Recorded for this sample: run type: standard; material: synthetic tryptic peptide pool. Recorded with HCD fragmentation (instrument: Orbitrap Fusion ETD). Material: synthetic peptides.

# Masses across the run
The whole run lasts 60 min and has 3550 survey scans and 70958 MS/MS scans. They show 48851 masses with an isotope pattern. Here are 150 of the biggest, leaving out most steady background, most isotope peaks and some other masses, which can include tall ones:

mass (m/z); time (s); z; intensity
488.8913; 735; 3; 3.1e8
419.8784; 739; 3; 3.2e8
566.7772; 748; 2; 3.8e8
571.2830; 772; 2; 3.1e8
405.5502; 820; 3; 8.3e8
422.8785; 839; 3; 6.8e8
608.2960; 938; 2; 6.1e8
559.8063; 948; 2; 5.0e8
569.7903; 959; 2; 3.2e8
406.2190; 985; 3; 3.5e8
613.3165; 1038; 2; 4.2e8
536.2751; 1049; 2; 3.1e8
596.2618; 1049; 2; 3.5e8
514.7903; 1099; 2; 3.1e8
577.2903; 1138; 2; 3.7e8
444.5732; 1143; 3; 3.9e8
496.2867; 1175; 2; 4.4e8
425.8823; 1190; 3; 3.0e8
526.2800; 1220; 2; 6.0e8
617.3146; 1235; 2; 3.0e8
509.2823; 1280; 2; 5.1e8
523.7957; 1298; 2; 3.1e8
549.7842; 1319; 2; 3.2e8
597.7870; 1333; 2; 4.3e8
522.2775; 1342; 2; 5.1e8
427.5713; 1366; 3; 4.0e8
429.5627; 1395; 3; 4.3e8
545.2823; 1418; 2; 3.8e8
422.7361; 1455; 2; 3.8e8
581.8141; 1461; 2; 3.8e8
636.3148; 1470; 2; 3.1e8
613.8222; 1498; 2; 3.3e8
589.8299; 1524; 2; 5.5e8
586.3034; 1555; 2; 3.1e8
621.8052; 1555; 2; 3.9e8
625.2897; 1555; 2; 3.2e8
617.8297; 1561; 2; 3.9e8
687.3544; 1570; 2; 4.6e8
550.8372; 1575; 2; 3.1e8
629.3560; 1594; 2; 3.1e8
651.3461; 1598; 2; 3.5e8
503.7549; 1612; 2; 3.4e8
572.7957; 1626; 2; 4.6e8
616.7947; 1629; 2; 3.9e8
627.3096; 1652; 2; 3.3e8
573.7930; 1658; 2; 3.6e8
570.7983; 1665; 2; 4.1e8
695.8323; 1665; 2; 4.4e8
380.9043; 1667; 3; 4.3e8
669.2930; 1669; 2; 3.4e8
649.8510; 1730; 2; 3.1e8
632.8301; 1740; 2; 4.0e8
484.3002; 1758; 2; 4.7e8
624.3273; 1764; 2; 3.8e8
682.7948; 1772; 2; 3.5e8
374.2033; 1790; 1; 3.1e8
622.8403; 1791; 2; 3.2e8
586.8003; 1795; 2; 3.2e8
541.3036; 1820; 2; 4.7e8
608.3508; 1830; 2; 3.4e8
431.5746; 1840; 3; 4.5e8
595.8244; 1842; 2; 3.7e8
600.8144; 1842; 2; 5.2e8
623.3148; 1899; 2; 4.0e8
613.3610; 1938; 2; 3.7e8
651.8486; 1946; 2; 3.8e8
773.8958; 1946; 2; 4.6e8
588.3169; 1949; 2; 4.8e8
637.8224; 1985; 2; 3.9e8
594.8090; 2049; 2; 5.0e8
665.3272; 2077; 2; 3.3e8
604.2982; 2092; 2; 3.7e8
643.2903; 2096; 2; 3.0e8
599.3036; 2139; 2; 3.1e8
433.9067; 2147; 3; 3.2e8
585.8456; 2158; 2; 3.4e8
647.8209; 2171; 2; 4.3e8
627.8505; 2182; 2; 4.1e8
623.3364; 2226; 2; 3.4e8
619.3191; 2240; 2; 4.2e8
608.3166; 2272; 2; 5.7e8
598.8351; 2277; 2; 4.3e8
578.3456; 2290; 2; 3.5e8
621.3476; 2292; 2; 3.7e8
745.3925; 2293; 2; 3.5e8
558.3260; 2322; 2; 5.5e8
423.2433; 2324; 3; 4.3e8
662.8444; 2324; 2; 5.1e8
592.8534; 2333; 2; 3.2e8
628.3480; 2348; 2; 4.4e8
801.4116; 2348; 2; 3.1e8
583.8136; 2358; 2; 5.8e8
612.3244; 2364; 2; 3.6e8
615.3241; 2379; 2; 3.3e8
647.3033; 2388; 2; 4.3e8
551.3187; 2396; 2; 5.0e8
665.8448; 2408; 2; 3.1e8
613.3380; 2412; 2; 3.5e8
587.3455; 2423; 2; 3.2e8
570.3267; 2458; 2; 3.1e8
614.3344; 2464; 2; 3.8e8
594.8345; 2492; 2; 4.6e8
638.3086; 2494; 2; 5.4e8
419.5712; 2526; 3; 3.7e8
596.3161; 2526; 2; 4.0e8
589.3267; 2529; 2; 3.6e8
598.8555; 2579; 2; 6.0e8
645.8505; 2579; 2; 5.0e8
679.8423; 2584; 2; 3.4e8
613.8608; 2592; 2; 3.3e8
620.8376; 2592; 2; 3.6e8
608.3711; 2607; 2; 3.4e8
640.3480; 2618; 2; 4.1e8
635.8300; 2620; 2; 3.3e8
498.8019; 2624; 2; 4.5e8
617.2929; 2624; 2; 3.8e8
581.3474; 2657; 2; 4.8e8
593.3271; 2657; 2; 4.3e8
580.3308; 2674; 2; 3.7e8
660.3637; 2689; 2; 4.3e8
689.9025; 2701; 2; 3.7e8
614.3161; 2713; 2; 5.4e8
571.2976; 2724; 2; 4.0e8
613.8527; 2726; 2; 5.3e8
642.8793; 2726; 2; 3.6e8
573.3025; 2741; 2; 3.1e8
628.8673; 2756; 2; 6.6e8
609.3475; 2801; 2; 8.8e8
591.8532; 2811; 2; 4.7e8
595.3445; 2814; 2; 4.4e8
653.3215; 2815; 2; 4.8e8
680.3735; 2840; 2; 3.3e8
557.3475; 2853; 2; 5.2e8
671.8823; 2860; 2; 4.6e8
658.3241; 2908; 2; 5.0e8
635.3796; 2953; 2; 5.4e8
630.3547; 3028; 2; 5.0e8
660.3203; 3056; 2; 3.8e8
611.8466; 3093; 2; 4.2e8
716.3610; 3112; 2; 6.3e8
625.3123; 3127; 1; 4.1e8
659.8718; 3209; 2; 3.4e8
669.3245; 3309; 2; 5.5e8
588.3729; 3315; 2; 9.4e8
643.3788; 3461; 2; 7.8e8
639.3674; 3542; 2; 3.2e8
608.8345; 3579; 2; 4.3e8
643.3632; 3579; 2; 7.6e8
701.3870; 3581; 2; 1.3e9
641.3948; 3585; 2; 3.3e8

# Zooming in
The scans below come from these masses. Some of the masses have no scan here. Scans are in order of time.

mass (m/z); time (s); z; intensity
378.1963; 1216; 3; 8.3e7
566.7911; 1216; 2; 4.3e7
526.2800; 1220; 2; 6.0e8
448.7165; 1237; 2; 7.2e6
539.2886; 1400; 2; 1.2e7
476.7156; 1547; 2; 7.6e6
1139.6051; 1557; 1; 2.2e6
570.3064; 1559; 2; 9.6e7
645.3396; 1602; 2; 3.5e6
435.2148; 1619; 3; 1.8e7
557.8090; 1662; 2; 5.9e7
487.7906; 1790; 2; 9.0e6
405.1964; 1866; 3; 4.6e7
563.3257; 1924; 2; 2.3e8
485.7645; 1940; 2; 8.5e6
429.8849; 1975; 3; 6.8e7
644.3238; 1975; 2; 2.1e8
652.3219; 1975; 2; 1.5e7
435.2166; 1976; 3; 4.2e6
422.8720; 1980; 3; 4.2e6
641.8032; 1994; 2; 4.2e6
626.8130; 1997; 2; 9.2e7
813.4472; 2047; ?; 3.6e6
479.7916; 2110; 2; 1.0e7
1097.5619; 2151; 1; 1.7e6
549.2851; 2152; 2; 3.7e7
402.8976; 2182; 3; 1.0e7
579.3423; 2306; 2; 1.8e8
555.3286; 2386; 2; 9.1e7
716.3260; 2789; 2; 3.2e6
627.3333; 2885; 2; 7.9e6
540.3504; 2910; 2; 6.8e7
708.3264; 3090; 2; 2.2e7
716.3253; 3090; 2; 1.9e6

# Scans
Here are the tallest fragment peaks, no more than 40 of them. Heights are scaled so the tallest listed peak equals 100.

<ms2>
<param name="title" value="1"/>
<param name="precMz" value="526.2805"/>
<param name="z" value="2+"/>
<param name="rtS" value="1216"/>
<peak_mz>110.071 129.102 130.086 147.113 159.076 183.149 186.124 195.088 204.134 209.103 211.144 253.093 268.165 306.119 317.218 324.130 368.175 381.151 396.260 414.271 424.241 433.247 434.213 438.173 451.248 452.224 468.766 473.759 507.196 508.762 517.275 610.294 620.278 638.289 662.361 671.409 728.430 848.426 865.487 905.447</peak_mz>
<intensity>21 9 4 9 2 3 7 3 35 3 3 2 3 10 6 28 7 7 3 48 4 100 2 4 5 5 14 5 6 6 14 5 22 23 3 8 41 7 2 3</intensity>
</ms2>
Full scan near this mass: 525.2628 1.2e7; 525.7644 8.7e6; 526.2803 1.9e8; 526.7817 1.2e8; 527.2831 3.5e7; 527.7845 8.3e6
Peak identities:
mz,ion
147.113,y1 +K
204.134,y2 +G
317.218,y3 +L
414.271,y4 +P
671.409,y7 +GSI
728.430,y8 +G
865.487,y9 +H
433.247,y9 2+
468.766,y10 2+ +A
324.130,b3 +DAH
381.151,b4 +G
438.173,b5 +G
638.289,b7 +SI
368.175,b8 2+ +P
848.426,b9 +L
905.447,b10 +G
129.102,y1-H2O
130.086,y1-NH3
186.124,y2-H2O
396.260,y4-H2O
424.241,y9-H2O 2+
306.119,b3-H2O
507.196,b6-H2O
620.278,b7-H2O
159.076,a2
610.294,a7
517.275,p-H2O 2+
183.149,int. IP-CO
195.088,int. HG
209.103,int. AH
211.144,int. IP
268.165,int. PLG
110.071,immonium H
ID: DAHGGSIPLGK
Est. probability: 99%

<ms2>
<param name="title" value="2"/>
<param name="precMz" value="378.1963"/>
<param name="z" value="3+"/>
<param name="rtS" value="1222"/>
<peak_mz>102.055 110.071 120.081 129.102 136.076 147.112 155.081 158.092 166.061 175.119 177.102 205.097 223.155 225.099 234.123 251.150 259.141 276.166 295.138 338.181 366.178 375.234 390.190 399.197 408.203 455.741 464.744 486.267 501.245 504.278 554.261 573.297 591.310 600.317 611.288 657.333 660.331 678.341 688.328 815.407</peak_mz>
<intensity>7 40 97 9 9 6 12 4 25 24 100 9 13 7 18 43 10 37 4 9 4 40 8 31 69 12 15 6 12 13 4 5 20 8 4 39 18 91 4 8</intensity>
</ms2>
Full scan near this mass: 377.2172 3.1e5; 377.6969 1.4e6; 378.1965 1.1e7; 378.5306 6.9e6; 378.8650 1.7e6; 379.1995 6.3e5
Peak identities:
mz,ion
175.119,y1 +R
276.166,y2 +T
375.234,y3 +V
504.278,y4 +E
591.310,y5 +S
678.341,y6 +S
815.407,y7 +H
408.203,y7 2+
464.744,y8 2+ +I
205.097,b2 +GF
158.092,y1-NH3
259.141,y2-NH3
486.267,y4-H2O
573.297,y5-H2O
660.331,y6-H2O
399.197,y7-H2O 2+
455.741,y8-H2O 2+
611.288,b6-H2O
177.102,a2
223.155,int. IH-CO
225.099,int. HS
251.150,int. IH
338.181,int. IHS
102.055,immonium E
110.071,immonium H
120.081,immonium F
ID: GFIHSSEVTR
Est. probability: 99%

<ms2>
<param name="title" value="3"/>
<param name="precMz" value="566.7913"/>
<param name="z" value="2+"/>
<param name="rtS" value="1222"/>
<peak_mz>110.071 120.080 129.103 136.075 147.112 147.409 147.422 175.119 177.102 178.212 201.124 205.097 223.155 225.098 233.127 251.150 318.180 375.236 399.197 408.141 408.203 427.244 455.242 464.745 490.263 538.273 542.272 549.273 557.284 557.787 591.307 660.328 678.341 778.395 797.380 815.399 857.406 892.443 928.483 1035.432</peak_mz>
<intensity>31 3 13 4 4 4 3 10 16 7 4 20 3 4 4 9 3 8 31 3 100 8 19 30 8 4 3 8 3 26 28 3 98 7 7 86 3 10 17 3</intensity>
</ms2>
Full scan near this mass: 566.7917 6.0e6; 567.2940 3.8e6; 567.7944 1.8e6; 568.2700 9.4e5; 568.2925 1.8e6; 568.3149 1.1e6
The same neutral mass as scan 2, at another charge and at about the same time. Recurring here: scan 2's b2, y1, y3, y5, y6, y7, y7 2+ and y8 2+.
Peak identities:
mz,ion
175.119,y1 +R
375.236,y3 +VT
591.307,y5 +SE
678.341,y6 +S
815.399,y7 +H
408.203,y7 2+
928.483,y8 +I
464.745,y8 2+
538.273,y9 2+ +F
205.097,b2 +GF
318.180,b3 +I
455.242,b4 +H
542.272,b5 +S
857.406,b8 +SEV
660.328,y6-H2O
797.380,y7-H2O
399.197,y7-H2O 2+
177.102,a2
427.244,a4
557.787,p-H2O 2+
201.124,int. VT
223.155,int. IH-CO
225.098,int. HS
251.150,int. IH
110.071,immonium H
120.080,immonium F
ID: GFIHSSEVTR
Est. probability: 99%

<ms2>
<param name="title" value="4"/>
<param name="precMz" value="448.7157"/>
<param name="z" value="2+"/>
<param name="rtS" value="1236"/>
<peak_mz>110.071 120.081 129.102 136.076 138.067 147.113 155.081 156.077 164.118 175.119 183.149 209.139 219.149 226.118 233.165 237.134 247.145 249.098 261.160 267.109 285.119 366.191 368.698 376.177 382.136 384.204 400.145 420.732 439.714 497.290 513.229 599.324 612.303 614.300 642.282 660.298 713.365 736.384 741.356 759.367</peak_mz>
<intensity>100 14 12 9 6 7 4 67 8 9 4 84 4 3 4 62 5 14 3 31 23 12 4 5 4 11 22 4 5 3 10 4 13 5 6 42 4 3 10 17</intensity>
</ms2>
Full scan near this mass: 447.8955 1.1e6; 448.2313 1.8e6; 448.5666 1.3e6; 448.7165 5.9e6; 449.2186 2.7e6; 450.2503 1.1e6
Peak identities:
mz,ion
156.077,y1 +H
285.119,y2 +E
400.145,y3 +D
513.229,y4 +I
660.298,y5 +F
759.367,y6 +V
237.134,b2 +HV
384.204,b3 +F
497.290,b4 +I
741.356,b6 +DE
138.067,y1-H2O
267.109,y2-H2O
382.136,y3-H2O
642.282,y5-H2O
366.191,b3-H2O
209.139,a2
713.365,a6
439.714,p-H2O 2+
219.149,int. VF-CO
233.165,int. FI-CO
247.145,int. VF
261.160,int. FI
110.071,immonium H
120.081,immonium F
ID: HVFIDEH
Est. probability: 99%

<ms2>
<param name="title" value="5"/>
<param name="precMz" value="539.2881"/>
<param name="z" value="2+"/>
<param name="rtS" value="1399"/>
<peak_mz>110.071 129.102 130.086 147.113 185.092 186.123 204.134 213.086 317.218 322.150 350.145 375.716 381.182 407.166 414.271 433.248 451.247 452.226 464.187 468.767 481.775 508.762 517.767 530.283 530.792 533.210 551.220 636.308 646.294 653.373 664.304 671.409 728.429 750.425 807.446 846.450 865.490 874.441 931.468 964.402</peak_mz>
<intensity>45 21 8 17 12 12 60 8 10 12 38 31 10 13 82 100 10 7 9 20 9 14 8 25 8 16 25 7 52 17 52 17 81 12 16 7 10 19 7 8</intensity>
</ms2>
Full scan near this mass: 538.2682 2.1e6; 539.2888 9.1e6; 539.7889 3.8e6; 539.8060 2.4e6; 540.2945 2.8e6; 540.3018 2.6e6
Compared with scan 1, this peptide measures about 26.02 Da heavier. Recurring here: that scan's y2, y3, y4, y7, y8, y9, y9 2+ and y10 2+. Shifted by that mass, divided by the ion's charge: that scan's b3 to 350.145, b4 to 407.166, b5 to 464.187, b7 to 664.304, b8 2+ to 381.182.
Peak identities:
mz,ion
147.113,y1 +K
204.134,y2 +G
317.218,y3 +L
414.271,y4 +P
671.409,y7 +GSI
728.429,y8 +G
865.490,y9 +H
433.248,y9 2+
468.767,y10 2+ +A
213.086,b2 +[Delta:H(2)C(2)]-DA
350.145,b3 +H
407.166,b4 +G
464.187,b5 +G
551.220,b6 +S
664.304,b7 +I
381.182,b8 2+ +P
874.441,b9 +L
931.468,b10 +G
129.102,y1-H2O
130.086,y1-NH3
186.123,y2-H2O
533.210,b6-H2O
646.294,b7-H2O
185.092,a2
322.150,a3
636.308,a7
846.450,a9
530.283,p-H2O 2+
110.071,immonium H
530.792,p-H2O 2+ iso1
ID: [Delta:H(2)C(2)]-DAHGGSIPLGK
Est. probability: 85%
Other possibilities: something unlisted [15%]

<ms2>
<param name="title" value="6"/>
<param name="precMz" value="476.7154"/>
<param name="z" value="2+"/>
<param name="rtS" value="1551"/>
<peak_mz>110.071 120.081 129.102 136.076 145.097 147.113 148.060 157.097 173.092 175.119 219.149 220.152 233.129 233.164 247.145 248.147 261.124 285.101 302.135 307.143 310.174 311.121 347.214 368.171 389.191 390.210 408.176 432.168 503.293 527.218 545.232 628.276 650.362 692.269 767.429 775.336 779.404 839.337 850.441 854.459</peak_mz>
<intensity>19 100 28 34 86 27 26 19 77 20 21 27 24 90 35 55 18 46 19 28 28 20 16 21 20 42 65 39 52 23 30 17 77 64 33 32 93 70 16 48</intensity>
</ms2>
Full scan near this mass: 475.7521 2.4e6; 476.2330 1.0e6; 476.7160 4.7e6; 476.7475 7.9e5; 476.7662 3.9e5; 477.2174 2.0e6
Peak identities:
mz,ion
148.060,y1 +E
311.121,y2 +Y
408.176,y3 +P
545.232,y4 +H
692.269,y5 +M[Oxidation]
839.337,y6 +F
527.218,y4-H2O
628.276,y5-CH4SO
775.336,y6-CH4SO
233.164,a2
432.168,int. FM[Oxidation]H
110.071,immonium H
120.081,immonium F
136.076,immonium Y
ID: LFM[Oxidation]HPYE
Est. probability: 99%

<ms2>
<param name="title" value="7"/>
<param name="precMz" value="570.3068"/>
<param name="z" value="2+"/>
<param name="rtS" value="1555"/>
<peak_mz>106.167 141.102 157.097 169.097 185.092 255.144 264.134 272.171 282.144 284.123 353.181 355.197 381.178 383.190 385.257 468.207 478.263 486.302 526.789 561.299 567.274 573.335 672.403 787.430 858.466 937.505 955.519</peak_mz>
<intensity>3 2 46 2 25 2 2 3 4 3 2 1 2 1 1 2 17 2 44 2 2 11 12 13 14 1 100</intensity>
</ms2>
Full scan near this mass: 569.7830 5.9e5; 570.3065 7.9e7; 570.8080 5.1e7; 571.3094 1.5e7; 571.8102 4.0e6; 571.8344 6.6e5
Peak identities:
mz,ion
272.171,y2 +PR
385.257,y3 +L
486.302,y4 +T
573.335,y5 +S
672.403,y6 +V
787.430,y7 +D
858.466,y8 +A
955.519,y9 +P
478.263,y9 2+
526.789,y10 2+ +P
185.092,b2 +SP
282.144,b3 +P
353.181,b4 +A
468.207,b5 +D
567.274,b6 +V
255.144,y2-NH3
937.505,y9-H2O
264.134,b3-H2O
157.097,a2
561.299,p-H2O 2+
141.102,int. PA-CO
169.097,int. PA
284.123,int. PAD
381.178,int. PPAD
383.190,int. PADV
ID: SPPADVSTLPR
Est. probability: 99%

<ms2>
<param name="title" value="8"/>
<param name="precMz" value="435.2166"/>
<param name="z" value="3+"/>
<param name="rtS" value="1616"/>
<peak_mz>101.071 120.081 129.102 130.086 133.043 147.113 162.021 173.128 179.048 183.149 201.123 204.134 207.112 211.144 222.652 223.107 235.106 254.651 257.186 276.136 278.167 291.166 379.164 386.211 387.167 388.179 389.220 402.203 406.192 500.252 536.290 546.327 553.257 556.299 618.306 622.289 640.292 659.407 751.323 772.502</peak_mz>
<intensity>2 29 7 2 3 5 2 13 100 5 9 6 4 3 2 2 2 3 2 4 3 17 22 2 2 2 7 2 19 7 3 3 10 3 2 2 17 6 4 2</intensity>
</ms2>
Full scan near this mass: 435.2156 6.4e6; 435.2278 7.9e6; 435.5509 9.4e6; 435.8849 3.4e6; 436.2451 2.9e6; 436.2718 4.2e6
Peak identities:
mz,ion
147.113,y1 +K
204.134,y2 +G
291.166,y3 +S
406.192,y4 +D
553.257,y5 +F
640.292,y6 +S
276.136,b2 +M[Oxidation]K
389.220,b3 +I
536.290,b4 +F
129.102,y1-H2O
130.086,y1-NH3
388.179,y4-H2O
622.289,y6-H2O
751.323,y7-NH3
101.071,immonium Q
120.081,immonium F
ID: M[Oxidation]KIFQSFDSGK
Est. probability: 99%

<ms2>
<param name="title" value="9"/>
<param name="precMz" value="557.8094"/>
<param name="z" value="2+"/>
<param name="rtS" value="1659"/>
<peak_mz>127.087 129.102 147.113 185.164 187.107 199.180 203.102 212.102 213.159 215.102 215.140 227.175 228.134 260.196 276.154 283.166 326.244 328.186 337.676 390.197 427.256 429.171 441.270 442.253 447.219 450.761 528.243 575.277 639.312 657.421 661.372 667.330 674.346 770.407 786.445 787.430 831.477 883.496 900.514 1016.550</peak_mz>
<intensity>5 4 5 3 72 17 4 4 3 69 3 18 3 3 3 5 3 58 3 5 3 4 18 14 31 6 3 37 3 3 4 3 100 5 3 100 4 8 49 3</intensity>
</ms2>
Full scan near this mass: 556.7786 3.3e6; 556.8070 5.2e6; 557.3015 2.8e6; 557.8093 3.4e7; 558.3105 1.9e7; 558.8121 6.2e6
Peak identities:
mz,ion
147.113,y1 +K
276.154,y2 +E
390.197,y3 +N
447.219,y4 +G
575.277,y5 +Q
674.346,y6 +V
337.676,y6 2+
787.430,y7 +L
900.514,y8 +I
450.761,y8 2+
215.102,b2 +DV
328.186,b3 +I
441.270,b4 +L
129.102,y1-H2O
770.407,y7-NH3
187.107,a2
185.164,int. VI-CO
199.180,int. IL-CO
213.159,int. VI
227.175,int. IL
228.134,int. VQ
326.244,int. VIL
429.171,int. QGNE
ID: DVILVQGNEK
Est. probability: 99%

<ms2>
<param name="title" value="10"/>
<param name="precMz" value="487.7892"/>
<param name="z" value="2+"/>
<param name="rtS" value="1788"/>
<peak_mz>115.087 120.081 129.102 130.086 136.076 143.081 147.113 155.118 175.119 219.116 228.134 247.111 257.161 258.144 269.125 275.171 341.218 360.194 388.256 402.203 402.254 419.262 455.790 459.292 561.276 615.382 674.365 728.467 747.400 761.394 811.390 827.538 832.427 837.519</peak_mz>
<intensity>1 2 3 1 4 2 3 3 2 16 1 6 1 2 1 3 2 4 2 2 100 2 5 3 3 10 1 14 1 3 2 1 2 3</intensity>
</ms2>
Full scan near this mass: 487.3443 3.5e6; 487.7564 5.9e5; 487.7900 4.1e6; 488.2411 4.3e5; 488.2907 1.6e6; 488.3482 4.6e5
Peak identities:
mz,ion
147.113,y1 +K
275.171,y2 +Q
388.256,y3 +I
459.292,y4 +A
615.382,y6 +GV
728.467,y7 +L
827.538,y8 +V
247.111,b2 +M[Oxidation]V
360.194,b3 +L
129.102,y1-H2O
130.086,y1-NH3
257.161,y2-H2O
258.144,y2-NH3
219.116,a2
455.790,p-CH4SO 2+
228.134,int. GVA
341.218,int. LGVA
ID: M[Oxidation]VLGVAIQK
Est. probability: 99%

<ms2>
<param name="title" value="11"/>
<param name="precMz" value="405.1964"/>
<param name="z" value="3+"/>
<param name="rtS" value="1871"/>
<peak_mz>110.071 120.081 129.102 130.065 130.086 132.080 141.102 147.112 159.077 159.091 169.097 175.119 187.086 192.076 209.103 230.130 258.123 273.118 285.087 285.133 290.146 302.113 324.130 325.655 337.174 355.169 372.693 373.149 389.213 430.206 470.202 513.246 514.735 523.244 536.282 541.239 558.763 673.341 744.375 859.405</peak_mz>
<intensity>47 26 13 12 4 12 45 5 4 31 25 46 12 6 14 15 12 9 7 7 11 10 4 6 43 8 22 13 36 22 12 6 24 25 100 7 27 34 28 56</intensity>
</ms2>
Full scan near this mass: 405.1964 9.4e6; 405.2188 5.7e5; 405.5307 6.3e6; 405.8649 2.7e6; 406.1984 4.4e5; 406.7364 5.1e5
Peak identities:
mz,ion
175.119,y1 +R
290.146,y2 +D
389.213,y3 +V
536.282,y4 +F
673.341,y5 +H
337.174,y5 2+
744.375,y6 +A
372.693,y6 2+
859.405,y7 +D
430.206,y7 2+
523.244,y8 2+ +W
558.763,y9 2+ +A
169.097,b2 +PA
470.202,b4 +WD
541.239,b5 +A
273.118,y2-NH3
514.735,y8-NH3 2+
141.102,a2
513.246,a5
209.103,int. AH
230.130,int. AW-CO
258.123,int. AW
285.133,int. HF
302.113,int. WD
324.130,int. DAH
373.149,int. AWD
110.071,immonium H
120.081,immonium F
159.091,immonium W
ID: PAWDAHFVDR
Est. probability: 99%

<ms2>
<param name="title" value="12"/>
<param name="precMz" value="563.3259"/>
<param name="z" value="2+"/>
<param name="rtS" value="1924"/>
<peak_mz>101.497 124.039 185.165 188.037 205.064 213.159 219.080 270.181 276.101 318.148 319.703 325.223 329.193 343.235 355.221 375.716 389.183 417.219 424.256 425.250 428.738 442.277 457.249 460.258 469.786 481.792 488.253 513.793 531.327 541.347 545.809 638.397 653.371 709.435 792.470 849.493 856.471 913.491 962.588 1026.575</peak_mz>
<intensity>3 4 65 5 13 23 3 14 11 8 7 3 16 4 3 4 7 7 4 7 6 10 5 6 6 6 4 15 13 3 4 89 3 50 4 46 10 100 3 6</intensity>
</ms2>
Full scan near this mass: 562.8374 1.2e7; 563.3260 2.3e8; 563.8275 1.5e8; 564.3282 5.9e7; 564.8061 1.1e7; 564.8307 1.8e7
Peak identities:
mz,ion
329.193,y3 +GPR
442.277,y4 +L
541.347,y5 +V
638.397,y6 +P
319.703,y6 2+
709.435,y7 +A
355.221,y7 2+
856.471,y8 +M[Oxidation]
428.738,y8 2+
913.491,y9 +G
457.249,y9 2+
1026.575,y10 +L
513.793,y10 2+
213.159,b2 +VL
270.181,b3 +G
417.219,b4 +M[Oxidation]
488.253,b5 +A
425.250,y4-NH3
792.470,y8-CH4SO
849.493,y9-CH4SO
962.588,y10-CH4SO
481.792,y10-CH4SO 2+
424.256,b5-CH4SO
185.165,a2
460.258,a5
531.327,p-CH4SO 2+
205.064,int. GM[Oxidation]
219.080,int. M[Oxidation]A
276.101,int. GM[Oxidation]A
318.148,int. LGM[Oxidation]
389.183,int. LGM[Oxidation]A
ID: VLGM[Oxidation]APVLGPR
Est. probability: 99%

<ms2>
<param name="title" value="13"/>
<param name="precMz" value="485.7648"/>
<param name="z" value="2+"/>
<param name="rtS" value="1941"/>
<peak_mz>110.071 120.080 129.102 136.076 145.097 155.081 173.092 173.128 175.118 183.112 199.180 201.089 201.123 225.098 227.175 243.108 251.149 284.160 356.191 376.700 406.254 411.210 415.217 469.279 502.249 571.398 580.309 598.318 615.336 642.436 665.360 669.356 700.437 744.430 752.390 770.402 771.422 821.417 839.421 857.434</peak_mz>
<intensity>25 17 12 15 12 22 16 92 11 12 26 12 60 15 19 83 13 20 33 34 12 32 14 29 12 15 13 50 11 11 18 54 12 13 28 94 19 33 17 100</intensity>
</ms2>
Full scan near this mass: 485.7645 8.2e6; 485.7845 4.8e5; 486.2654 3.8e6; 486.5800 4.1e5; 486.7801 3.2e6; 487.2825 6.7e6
Peak identities:
mz,ion
243.108,y2 +HS
356.191,y3 +L
469.279,y4 +I
598.318,y5 +E
669.356,y6 +A
770.402,y7 +T
857.434,y8 +S
201.123,b2 +IS
502.249,b5 +TAE
615.336,b6 +I
225.098,y2-H2O
580.309,y5-H2O
752.390,y7-H2O
376.700,y7-H2O 2+
839.421,y8-H2O
183.112,b2-H2O
284.160,b3-H2O
173.128,a2
145.097,int. TA-CO
155.081,int. TA-H2O
173.092,int. TA
199.180,int. IL-CO
201.089,int. AE
227.175,int. IL
251.149,int. LH
415.217,int. TAEI
110.071,immonium H
ID: ISTAEILHS
Est. probability: 99%

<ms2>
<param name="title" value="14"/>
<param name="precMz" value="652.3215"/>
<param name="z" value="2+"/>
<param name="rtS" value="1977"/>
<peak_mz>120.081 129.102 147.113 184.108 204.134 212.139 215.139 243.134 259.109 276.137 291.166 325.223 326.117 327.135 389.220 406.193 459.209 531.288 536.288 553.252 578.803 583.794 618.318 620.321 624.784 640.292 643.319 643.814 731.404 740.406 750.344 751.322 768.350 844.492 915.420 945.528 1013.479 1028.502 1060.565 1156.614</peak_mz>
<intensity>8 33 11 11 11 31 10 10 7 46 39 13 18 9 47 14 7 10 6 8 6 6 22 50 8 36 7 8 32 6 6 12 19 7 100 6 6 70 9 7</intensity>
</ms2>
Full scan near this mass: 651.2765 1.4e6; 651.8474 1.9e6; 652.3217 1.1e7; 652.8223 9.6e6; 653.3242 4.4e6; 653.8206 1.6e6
The same neutral mass as scan 8, in a different charge state, but 6 min later. Shared peaks include that scan's b2, b3, b4, y1, y2, y3, y4 and y6.
Peak identities:
mz,ion
147.113,y1 +K
204.134,y2 +G
291.166,y3 +S
406.193,y4 +D
640.292,y6 +SF
768.350,y7 +Q
915.420,y8 +F
1028.502,y9 +I
578.803,y10 2+ +K
276.137,b2 +M[Oxidation]K
389.220,b3 +I
536.288,b4 +F
1013.479,b8
129.102,y1-H2O
750.344,y7-H2O
751.322,y7-NH3
212.139,b2-CH4SO
259.109,b2-NH3
325.223,b3-CH4SO
620.321,p-CH4SO 2+
643.319,p-H2O 2+
643.814,p-NH3 2+
120.081,immonium F
ID: M[Oxidation]KIFQSFDSGK
Est. probability: 99%
Further peaks fit a co-eluting peptide: LEDTILSPTASR (2+, m/z 651.85): b2 243.134, b4 459.209, y5 531.288, y6 618.318, y7 731.404, y8 844.492, y9 945.528, y10 1060.565

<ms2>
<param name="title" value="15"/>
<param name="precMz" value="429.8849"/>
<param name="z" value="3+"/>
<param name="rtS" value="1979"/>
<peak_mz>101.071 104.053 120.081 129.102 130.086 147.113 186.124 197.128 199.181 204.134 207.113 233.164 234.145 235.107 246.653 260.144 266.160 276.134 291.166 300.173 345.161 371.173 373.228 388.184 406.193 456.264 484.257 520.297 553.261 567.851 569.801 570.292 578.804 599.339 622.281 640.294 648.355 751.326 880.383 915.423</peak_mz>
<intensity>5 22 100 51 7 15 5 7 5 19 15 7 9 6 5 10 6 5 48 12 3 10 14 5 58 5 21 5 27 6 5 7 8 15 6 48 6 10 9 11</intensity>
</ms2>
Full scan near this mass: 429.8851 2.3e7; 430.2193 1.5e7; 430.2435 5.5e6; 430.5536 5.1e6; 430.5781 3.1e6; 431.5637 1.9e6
Compared with scan 8, this peptide measures about 16.00 Da lighter. The peaks in common include that scan's y1, y2, y3, y4, y5 and y6. Moved by the same mass: that scan's b2 to 260.144, b3 to 373.228, b4 to 520.297.
Peak identities:
mz,ion
147.113,y1 +K
204.134,y2 +G
291.166,y3 +S
406.193,y4 +D
553.261,y5 +F
640.294,y6 +S
915.423,y8 +FQ
578.804,y10 2+ +KI
260.144,b2 +MK
373.228,b3 +I
520.297,b4 +F
648.355,b5 +Q
129.102,y1-H2O
130.086,y1-NH3
186.124,y2-H2O
388.184,y4-H2O
622.281,y6-H2O
751.326,y7-NH3
569.801,y10-H2O 2+
570.292,y10-NH3 2+
207.113,int. SF-CO
235.107,int. SF
276.134,int. FQ
101.071,immonium Q
104.053,immonium M
120.081,immonium F
ID: MKIFQSFDSGK
Est. probability: 99%

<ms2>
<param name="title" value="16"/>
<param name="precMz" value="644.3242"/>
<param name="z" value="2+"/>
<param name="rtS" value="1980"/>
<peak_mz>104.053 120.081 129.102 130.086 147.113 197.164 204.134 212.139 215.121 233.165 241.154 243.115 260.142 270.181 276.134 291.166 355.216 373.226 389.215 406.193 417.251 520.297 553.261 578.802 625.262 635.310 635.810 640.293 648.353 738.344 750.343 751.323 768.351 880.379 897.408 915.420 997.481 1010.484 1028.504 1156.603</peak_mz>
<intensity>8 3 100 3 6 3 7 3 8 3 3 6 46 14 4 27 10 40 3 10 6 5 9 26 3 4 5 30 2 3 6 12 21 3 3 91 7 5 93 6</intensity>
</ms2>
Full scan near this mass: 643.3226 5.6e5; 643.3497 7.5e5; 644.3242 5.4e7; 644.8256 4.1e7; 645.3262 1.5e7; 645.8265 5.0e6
The same neutral mass as scan 15, at another charge and at about the same time. The peaks in common include scan 15's y1, y2, y3, y4, y5, y6, y8 and y10 2+.
Peak identities:
mz,ion
147.113,y1 +K
204.134,y2 +G
291.166,y3 +S
406.193,y4 +D
553.261,y5 +F
640.293,y6 +S
768.351,y7 +Q
915.420,y8 +F
1028.504,y9 +I
1156.603,y10 +K
578.802,y10 2+
260.142,b2 +MK
373.226,b3 +I
520.297,b4 +F
648.353,b5 +Q
997.481,b8 +SFD
129.102,y1-H2O
130.086,y1-NH3
750.343,y7-H2O
751.323,y7-NH3
897.408,y8-H2O
1010.484,y9-H2O
243.115,b2-NH3
355.216,b3-H2O
635.810,p-NH3 2+
276.134,int. FQ
389.215,int. IFQ
104.053,immonium M
120.081,immonium F
ID: MKIFQSFDSGK
Est. probability: 99%

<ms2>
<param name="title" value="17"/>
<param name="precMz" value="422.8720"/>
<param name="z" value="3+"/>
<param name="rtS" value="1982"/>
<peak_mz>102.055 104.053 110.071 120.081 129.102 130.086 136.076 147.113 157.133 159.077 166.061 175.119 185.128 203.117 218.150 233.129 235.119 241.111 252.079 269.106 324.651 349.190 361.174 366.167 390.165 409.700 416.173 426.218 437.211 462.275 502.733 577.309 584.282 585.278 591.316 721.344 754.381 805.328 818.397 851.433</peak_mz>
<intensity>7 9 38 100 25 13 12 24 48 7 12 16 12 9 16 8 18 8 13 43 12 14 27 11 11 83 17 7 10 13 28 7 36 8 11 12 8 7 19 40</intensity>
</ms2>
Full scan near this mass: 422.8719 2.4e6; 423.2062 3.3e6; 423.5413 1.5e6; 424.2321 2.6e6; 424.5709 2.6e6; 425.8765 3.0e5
Peak identities:
mz,ion
147.113,y1 +K
218.150,y2 +A
349.190,y3 +M
462.275,y4 +L
591.316,y5 +E
754.381,y6 +Y
851.433,y7 +P
426.218,y7 2+
416.173,b3 +FMH
805.328,b6 +PYE
129.102,y1-H2O
130.086,y1-NH3
235.119,int. HP
241.111,int. MH-CO
269.106,int. MH
390.165,int. PYE
102.055,immonium E
104.053,immonium M
110.071,immonium H
120.081,immonium F
136.076,immonium Y
ID: FMHPYELMAK
Est. probability: 99%

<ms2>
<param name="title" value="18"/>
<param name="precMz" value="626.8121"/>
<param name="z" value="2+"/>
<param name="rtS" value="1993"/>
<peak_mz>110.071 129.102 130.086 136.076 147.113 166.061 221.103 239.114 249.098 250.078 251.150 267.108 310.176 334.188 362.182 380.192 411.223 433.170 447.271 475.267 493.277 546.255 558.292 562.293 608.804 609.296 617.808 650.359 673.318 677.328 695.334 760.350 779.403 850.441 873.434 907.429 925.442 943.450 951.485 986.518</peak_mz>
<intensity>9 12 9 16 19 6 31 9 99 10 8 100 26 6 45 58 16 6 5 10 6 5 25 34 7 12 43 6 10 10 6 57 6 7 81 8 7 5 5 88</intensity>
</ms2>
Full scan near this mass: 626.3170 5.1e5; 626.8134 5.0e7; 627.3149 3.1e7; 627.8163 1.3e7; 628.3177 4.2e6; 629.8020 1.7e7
Peak identities:
mz,ion
147.113,y1 +K
310.176,y2 +Y
411.223,y3 +T
558.292,y4 +F
673.318,y5 +D
760.350,y6 +S
873.434,y7 +L
986.518,y8 +L
562.293,y9 2+ +H
267.108,b2 +EH
380.192,b3 +L
493.277,b4 +L
695.334,b6 +SD
943.450,b8 +FT
129.102,y1-H2O
130.086,y1-NH3
249.098,b2-H2O
362.182,b3-H2O
475.267,b4-H2O
677.328,b6-H2O
925.442,b8-H2O
239.114,a2
617.808,p-H2O 2+
251.150,int. HL
110.071,immonium H
136.076,immonium Y
ID: EHLLSDFTYK
Est. probability: 99%

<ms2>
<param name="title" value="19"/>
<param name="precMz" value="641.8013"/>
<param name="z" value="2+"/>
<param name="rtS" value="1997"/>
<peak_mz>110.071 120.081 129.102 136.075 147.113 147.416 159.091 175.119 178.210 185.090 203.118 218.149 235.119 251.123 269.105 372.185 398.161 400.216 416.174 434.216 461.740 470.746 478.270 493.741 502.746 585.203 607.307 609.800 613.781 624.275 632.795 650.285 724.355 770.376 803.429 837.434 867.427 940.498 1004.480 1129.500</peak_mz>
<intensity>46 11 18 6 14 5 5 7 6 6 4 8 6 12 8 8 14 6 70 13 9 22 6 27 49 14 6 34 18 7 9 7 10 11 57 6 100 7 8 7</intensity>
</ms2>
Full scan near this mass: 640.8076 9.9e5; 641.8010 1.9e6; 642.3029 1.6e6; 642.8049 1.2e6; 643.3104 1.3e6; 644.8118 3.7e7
Relative to scan 17, the neutral mass is about 15.99 Da heavier. Recurring here: scan 17's b3, y1 and y2. Shifted by that mass, divided by the ion's charge: that scan's y4 to 478.270, y5 to 607.307, y6 to 770.376, y7 to 867.427, y7 2+ to 434.216.
Peak identities:
mz,ion
147.113,y1 +K
218.149,y2 +A
478.270,y4 +LM[Oxidation]
607.307,y5 +E
770.376,y6 +Y
867.427,y7 +P
434.216,y7 2+
1004.480,y8 +H
502.746,y8 2+
416.174,b3 +FMH
129.102,y1-H2O
803.429,y7-CH4SO
940.498,y8-CH4SO
470.746,y8-CH4SO 2+
493.741,y8-H2O 2+
398.161,b3-H2O
251.123,a2
609.800,p-CH4SO 2+
632.795,p-H2O 2+
235.119,int. HP
269.105,int. MH
650.285,int. PYELM[Oxidation]
110.071,immonium H
120.081,immonium F
136.075,immonium Y
ID: FMHPYELM[Oxidation]AK
Est. probability: 99%

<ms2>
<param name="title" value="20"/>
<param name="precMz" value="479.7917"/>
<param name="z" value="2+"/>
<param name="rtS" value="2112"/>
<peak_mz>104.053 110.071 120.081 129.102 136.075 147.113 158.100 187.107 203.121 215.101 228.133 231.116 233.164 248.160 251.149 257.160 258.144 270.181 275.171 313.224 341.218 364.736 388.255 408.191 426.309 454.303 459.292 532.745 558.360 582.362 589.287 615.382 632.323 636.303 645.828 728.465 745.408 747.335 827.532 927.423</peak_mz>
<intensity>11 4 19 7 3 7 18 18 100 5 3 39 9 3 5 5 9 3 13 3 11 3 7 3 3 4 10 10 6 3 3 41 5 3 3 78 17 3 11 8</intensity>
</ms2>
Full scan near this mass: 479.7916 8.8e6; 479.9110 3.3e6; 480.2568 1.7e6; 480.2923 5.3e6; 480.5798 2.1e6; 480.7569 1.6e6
Relative to scan 10, the neutral mass is about 16.00 Da lighter. Recurring here: that scan's y1, y2, y3, y4, y6, y7 and y8. Moved by the same mass: that scan's b2 to 231.116.
Peak identities:
mz,ion
147.113,y1 +K
275.171,y2 +Q
388.255,y3 +I
459.292,y4 +A
558.360,y5 +V
615.382,y6 +G
728.465,y7 +L
364.736,y7 2+
827.532,y8 +V
231.116,b2 +MV
129.102,y1-H2O
257.160,y2-H2O
258.144,y2-NH3
203.121,a2
228.133,int. GVA
270.181,int. VLG
341.218,int. LGVA
104.053,immonium M
ID: MVLGVAIQK
Est. probability: 99%

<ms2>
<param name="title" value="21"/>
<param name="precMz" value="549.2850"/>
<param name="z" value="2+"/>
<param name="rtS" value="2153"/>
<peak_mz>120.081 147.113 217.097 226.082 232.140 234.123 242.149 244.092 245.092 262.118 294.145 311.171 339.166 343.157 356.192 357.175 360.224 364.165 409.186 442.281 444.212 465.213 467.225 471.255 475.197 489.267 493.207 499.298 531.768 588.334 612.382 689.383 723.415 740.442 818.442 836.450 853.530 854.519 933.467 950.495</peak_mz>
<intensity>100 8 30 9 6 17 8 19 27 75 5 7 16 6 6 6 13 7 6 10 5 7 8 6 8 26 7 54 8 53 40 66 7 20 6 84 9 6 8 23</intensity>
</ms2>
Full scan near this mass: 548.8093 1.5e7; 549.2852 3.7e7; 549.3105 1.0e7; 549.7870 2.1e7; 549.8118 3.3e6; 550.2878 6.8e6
Peak identities:
mz,ion
147.113,y1 +K
360.224,y3 +NV
489.267,y4 +E
588.334,y5 +V
689.383,y6 +T
836.450,y7 +F
950.495,y8 +N
262.118,b2 +FN
409.186,b3 +F
471.255,y4-H2O
818.442,y7-H2O
245.092,b2-NH3
493.207,b4-NH3
234.123,a2
226.082,int. EN-H2O
244.092,int. EN
343.157,int. VEN
444.212,int. TVEN
120.081,immonium F
ID: FNFTVENVK
Est. probability: 99%

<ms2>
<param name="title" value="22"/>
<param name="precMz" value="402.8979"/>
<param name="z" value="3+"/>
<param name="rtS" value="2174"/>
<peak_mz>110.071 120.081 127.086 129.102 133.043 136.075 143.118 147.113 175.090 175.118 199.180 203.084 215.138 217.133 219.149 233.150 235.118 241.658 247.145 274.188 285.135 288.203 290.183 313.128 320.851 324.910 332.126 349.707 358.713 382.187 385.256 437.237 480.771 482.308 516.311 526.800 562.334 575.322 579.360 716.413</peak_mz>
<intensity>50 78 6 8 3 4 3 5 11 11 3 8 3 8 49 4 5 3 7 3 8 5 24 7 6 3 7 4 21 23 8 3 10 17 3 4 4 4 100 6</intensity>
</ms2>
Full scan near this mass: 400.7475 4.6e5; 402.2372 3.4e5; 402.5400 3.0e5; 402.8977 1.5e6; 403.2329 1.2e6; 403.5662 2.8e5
Peak identities:
mz,ion
175.118,y1 +R
288.203,y2 +L
385.256,y3 +P
482.308,y4 +P
241.658,y4 2+
579.360,y5 +P
290.183,y5 2+
716.413,y6 +H
358.713,y6 2+
480.771,y8 2+ +PF
320.851,y8 3+
247.145,b2 +FV
562.334,y5-NH3
219.149,a2
235.118,int. HP
285.135,int. FH
382.187,int. PFH
110.071,immonium H
120.081,immonium F
ID: FVPFHPPPLR
Est. probability: 99%

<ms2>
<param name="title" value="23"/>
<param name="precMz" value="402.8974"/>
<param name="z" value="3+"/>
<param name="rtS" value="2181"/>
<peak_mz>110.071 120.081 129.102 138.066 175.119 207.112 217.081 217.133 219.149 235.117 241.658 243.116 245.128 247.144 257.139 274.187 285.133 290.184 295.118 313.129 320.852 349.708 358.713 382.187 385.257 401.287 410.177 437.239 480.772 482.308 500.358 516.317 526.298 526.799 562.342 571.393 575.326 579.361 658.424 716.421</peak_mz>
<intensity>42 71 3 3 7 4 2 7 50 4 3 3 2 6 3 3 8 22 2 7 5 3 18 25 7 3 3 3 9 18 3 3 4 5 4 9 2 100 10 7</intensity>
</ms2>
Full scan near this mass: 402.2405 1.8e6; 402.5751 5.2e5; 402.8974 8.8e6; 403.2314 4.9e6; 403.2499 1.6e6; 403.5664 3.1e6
Same precursor as scan 22 and at about the same time. The peaks in common include that scan's y4, y4 2+, y5, y5 2+, y6, y6 2+, y8 2+ and y8 3+.
Peak identities:
mz,ion
175.119,y1 +R
385.257,y3 +PL
482.308,y4 +P
241.658,y4 2+
579.361,y5 +P
290.184,y5 2+
716.421,y6 +H
358.713,y6 2+
480.772,y8 2+ +PF
320.852,y8 3+
247.144,b2 +FV
219.149,a2
217.133,int. PF-CO
235.117,int. HP
245.128,int. PF
257.139,int. FH-CO
285.133,int. FH
382.187,int. PFH
110.071,immonium H
120.081,immonium F
ID: FVPFHPPPLR
Est. probability: 99%

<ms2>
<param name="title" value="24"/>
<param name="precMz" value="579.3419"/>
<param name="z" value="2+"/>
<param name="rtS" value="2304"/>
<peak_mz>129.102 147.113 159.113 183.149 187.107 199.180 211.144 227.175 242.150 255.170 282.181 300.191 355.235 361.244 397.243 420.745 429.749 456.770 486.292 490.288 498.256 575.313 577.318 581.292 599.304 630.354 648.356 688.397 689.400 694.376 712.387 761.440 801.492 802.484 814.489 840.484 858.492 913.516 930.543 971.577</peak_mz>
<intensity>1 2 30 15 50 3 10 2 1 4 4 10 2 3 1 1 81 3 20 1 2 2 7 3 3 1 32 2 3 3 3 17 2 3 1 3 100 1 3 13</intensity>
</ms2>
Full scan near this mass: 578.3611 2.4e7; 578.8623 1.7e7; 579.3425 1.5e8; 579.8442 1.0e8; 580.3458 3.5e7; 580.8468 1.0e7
Peak identities:
mz,ion
147.113,y1 +K
361.244,y3 +TL
490.288,y4 +E
577.318,y5 +S
648.356,y6 +A
761.440,y7 +I
858.492,y8 +P
429.749,y8 2+
971.577,y9 +L
486.292,y9 2+
187.107,b2 +SV
300.191,b3 +L
397.243,b4 +P
129.102,y1-H2O
840.484,y8-H2O
420.745,y8-H2O 2+
282.181,b3-H2O
159.113,a2
183.149,int. LP-CO
211.144,int. LP
498.256,int. PIASE
599.304,int. PIASET
ID: SVLPIASETLK
Est. probability: 99%
Further peaks fit a co-eluting peptide: ILQILVNSGAK (2+, m/z 578.36): b2 227.175, b3 355.235, y6 575.313, y7 688.397, y8 801.492

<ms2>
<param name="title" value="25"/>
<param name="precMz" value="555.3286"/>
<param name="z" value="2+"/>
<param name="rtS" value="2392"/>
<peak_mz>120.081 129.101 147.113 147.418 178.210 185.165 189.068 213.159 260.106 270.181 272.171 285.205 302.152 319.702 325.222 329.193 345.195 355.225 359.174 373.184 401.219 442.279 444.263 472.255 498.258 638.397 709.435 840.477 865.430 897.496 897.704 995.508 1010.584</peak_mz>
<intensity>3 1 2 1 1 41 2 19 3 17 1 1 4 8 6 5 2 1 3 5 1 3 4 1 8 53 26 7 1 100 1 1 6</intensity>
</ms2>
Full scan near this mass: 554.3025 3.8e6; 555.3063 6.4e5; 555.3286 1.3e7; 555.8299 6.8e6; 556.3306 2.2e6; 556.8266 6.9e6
Relative to scan 12, this peptide measures about 15.99 Da lighter. Recurring here: scan 12's b2, b3, y3, y4, y6, y6 2+, y7 and y7 2+. Moved by the same mass: scan 12's b4 to 401.219, b5 to 472.255, y8 to 840.477, y9 to 897.496, y10 to 1010.584.
Peak identities:
mz,ion
272.171,y2 +PR
329.193,y3 +G
442.279,y4 +L
638.397,y6 +PV
319.702,y6 2+
709.435,y7 +A
355.225,y7 2+
840.477,y8 +M
897.496,y9 +G
1010.584,y10 +L
213.159,b2 +VL
270.181,b3 +G
401.219,b4 +M
472.255,b5 +A
185.165,a2
444.263,a5
189.068,int. GM
260.106,int. GMA
302.152,int. LGM
373.184,int. LGMA
ID: VLGMAPVLGPR
Est. probability: 99%

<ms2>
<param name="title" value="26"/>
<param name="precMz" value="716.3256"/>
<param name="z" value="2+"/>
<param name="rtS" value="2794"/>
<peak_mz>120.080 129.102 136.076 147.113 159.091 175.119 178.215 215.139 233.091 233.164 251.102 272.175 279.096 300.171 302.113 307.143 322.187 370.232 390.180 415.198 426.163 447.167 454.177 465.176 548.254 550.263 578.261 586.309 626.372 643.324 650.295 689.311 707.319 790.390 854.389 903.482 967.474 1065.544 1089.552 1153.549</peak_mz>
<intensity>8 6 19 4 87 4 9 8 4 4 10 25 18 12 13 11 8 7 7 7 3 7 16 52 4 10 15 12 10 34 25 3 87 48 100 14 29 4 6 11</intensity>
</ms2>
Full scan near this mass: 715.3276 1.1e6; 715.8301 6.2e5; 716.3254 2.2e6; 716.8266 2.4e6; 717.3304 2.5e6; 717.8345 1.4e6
Peak identities:
mz,ion
147.113,y1 +K
307.143,y2 +C[Carbamidomethyl]
454.177,y3 +M[Oxidation]
650.295,y5 +PV
707.319,y6 +G
854.389,y7 +F
967.474,y8 +L
1153.549,y9 +W
279.096,b2 +YD
465.176,b3 +W
578.261,b4 +L
129.102,y1-H2O
390.180,y3-CH4SO
586.309,y5-CH4SO
643.324,y6-CH4SO
790.390,y7-CH4SO
903.482,y8-CH4SO
1089.552,y9-CH4SO
447.167,b3-H2O
251.102,a2
550.263,a4
272.175,int. WL-CO
300.171,int. WL
302.113,int. DW
415.198,int. DWL
120.080,immonium F
136.076,immonium Y
159.091,immonium W
ID: YDWLFGPVM[Oxidation]C[Carbamidomethyl]K
Est. probability: 99%

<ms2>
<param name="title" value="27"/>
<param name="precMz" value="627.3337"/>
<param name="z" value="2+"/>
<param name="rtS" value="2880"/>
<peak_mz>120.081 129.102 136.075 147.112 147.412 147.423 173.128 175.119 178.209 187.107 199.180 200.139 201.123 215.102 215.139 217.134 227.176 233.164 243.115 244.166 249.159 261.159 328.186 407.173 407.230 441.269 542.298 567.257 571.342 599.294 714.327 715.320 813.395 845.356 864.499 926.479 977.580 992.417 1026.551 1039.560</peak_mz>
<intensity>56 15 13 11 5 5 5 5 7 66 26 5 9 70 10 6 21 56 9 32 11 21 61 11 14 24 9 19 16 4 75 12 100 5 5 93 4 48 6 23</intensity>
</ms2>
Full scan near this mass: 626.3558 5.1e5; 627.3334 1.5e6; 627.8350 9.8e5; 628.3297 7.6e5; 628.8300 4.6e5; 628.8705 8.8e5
Peak identities:
mz,ion
147.112,y1 +K
244.166,y2 +P
407.230,y3 +Y
567.257,y4 +C[Carbamidomethyl]
714.327,y5 +F
813.395,y6 +V
926.479,y7 +L
1039.560,y8 +I
215.102,b2 +DV
328.186,b3 +I
441.269,b4 +L
129.102,y1-H2O
187.107,a2
199.180,int. IL-CO
227.176,int. IL
407.173,int. VFC[Carbamidomethyl]
120.081,immonium F
136.075,immonium Y
715.320,y5 iso1
ID: DVILVFC[Carbamidomethyl]YPK
Est. probability: 99%

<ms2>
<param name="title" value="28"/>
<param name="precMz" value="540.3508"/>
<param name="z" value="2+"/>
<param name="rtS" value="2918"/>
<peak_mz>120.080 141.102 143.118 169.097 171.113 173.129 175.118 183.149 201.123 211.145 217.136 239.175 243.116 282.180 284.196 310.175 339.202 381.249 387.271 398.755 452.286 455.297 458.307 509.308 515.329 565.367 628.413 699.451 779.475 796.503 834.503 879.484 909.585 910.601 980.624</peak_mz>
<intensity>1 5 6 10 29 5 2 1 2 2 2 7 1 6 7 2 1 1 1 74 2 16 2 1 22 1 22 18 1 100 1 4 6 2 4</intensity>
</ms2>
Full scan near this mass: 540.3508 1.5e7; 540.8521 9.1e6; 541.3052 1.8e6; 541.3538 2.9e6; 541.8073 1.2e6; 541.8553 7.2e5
Peak identities:
mz,ion
175.118,y1 +R
387.271,y3 +VL
458.307,y4 +A
515.329,y5 +G
628.413,y6 +L
699.451,y7 +A
796.503,y8 +P
398.755,y8 2+
909.585,y9 +L
455.297,y9 2+
980.624,y10 +A
171.113,b2 +VA
284.196,b3 +L
381.249,b4 +P
452.286,b5 +A
565.367,b6 +L
779.475,y8-NH3
143.118,a2
141.102,int. PA-CO
169.097,int. PA
183.149,int. LP-CO
211.145,int. LP
282.180,int. ALP
339.202,int. PALG
509.308,int. PALGAV
910.601,y9 iso1
ID: VALPALGAVLR
Est. probability: 99%

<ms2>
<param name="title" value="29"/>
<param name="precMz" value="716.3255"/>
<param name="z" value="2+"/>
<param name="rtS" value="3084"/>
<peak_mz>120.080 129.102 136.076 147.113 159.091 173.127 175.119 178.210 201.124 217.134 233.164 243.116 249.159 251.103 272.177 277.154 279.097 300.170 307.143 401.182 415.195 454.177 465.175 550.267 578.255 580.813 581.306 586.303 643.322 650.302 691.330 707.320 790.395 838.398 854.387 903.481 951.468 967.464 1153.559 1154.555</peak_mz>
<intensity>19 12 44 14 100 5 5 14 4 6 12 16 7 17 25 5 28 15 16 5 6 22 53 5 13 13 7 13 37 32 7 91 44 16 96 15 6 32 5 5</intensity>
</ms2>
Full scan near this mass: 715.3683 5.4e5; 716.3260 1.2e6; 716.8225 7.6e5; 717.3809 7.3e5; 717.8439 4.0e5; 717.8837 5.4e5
Same precursor as scan 26, but 5 min later. Shared peaks include scan 26's y1, y2, y3, y5, y6, y7, y8 and y9.
Peak identities:
mz,ion
147.113,y1 +K
307.143,y2 +C[Carbamidomethyl]
454.177,y3 +M[Oxidation]
650.302,y5 +PV
707.320,y6 +G
854.387,y7 +F
967.464,y8 +L
1153.559,y9 +W
279.097,b2 +YD
465.175,b3 +W
578.255,b4 +L
129.102,y1-H2O
586.303,y5-CH4SO
643.322,y6-CH4SO
790.395,y7-CH4SO
903.481,y8-CH4SO
251.103,a2
550.267,a4
272.177,int. WL-CO
300.170,int. WL
401.182,int. GPVM[Oxidation]
415.195,int. DWL
120.080,immonium F
136.076,immonium Y
159.091,immonium W
1154.555,y9 iso1
ID: YDWLFGPVM[Oxidation]C[Carbamidomethyl]K
Est. probability: 99%

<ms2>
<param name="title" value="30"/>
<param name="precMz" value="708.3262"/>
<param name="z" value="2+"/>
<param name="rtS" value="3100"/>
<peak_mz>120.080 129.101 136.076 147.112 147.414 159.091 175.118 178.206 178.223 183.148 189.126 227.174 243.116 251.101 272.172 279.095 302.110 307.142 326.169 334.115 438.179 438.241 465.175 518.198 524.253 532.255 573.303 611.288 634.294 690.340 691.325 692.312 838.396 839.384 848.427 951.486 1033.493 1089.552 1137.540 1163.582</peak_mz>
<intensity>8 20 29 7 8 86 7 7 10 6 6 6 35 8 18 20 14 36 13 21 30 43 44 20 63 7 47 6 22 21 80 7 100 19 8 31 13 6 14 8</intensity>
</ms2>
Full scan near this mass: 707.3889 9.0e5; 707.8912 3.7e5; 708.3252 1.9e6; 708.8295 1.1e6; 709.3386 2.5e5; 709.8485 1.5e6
Against scan 29, this peptide measures about 16.00 Da lighter. The peaks in common include that scan's b2, b3, y1 and y2. Moved by the same mass: scan 29's y3 to 438.179, y5 to 634.294, y6 to 691.325, y7 to 838.396, y8 to 951.486.
Peak identities:
mz,ion
147.112,y1 +K
307.142,y2 +C[Carbamidomethyl]
438.179,y3 +M
634.294,y5 +PV
691.325,y6 +G
838.396,y7 +F
951.486,y8 +L
1137.540,y9 +W
279.095,b2 +YD
465.175,b3 +W
129.101,y1-H2O
251.101,a2
302.110,int. DW
120.080,immonium F
136.076,immonium Y
159.091,immonium W
ID: YDWLFGPVMC[Carbamidomethyl]K
Est. probability: 99%

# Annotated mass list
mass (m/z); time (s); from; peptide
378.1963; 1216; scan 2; GFIHSSEVTR
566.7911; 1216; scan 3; GFIHSSEVTR
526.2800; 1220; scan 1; DAHGGSIPLGK
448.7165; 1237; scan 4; HVFIDEH
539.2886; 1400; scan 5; [Delta:H(2)C(2)]-DAHGGSIPLGK
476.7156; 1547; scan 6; LFM[Oxidation]HPYE
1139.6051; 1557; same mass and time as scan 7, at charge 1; SPPADVSTLPR
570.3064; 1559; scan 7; SPPADVSTLPR
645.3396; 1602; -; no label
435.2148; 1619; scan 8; M[Oxidation]KIFQSFDSGK
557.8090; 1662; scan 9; DVILVQGNEK
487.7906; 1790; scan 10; M[Oxidation]VLGVAIQK
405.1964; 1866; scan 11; PAWDAHFVDR
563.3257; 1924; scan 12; VLGM[Oxidation]APVLGPR
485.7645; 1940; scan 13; ISTAEILHS
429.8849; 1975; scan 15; MKIFQSFDSGK
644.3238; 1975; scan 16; MKIFQSFDSGK
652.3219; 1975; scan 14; M[Oxidation]KIFQSFDSGK
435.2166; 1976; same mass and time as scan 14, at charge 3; M[Oxidation]KIFQSFDSGK
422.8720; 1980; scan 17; FMHPYELMAK
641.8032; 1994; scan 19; FMHPYELM[Oxidation]AK
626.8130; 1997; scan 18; EHLLSDFTYK
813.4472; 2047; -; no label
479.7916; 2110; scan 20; MVLGVAIQK
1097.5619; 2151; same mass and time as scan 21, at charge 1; FNFTVENVK
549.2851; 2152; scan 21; FNFTVENVK
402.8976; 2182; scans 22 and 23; FVPFHPPPLR
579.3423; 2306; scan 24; SVLPIASETLK
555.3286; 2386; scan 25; VLGMAPVLGPR
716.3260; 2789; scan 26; YDWLFGPVM[Oxidation]C[Carbamidomethyl]K
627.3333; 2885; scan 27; DVILVFC[Carbamidomethyl]YPK
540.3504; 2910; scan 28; VALPALGAVLR
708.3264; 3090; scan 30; YDWLFGPVMC[Carbamidomethyl]K
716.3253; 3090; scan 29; YDWLFGPVM[Oxidation]C[Carbamidomethyl]K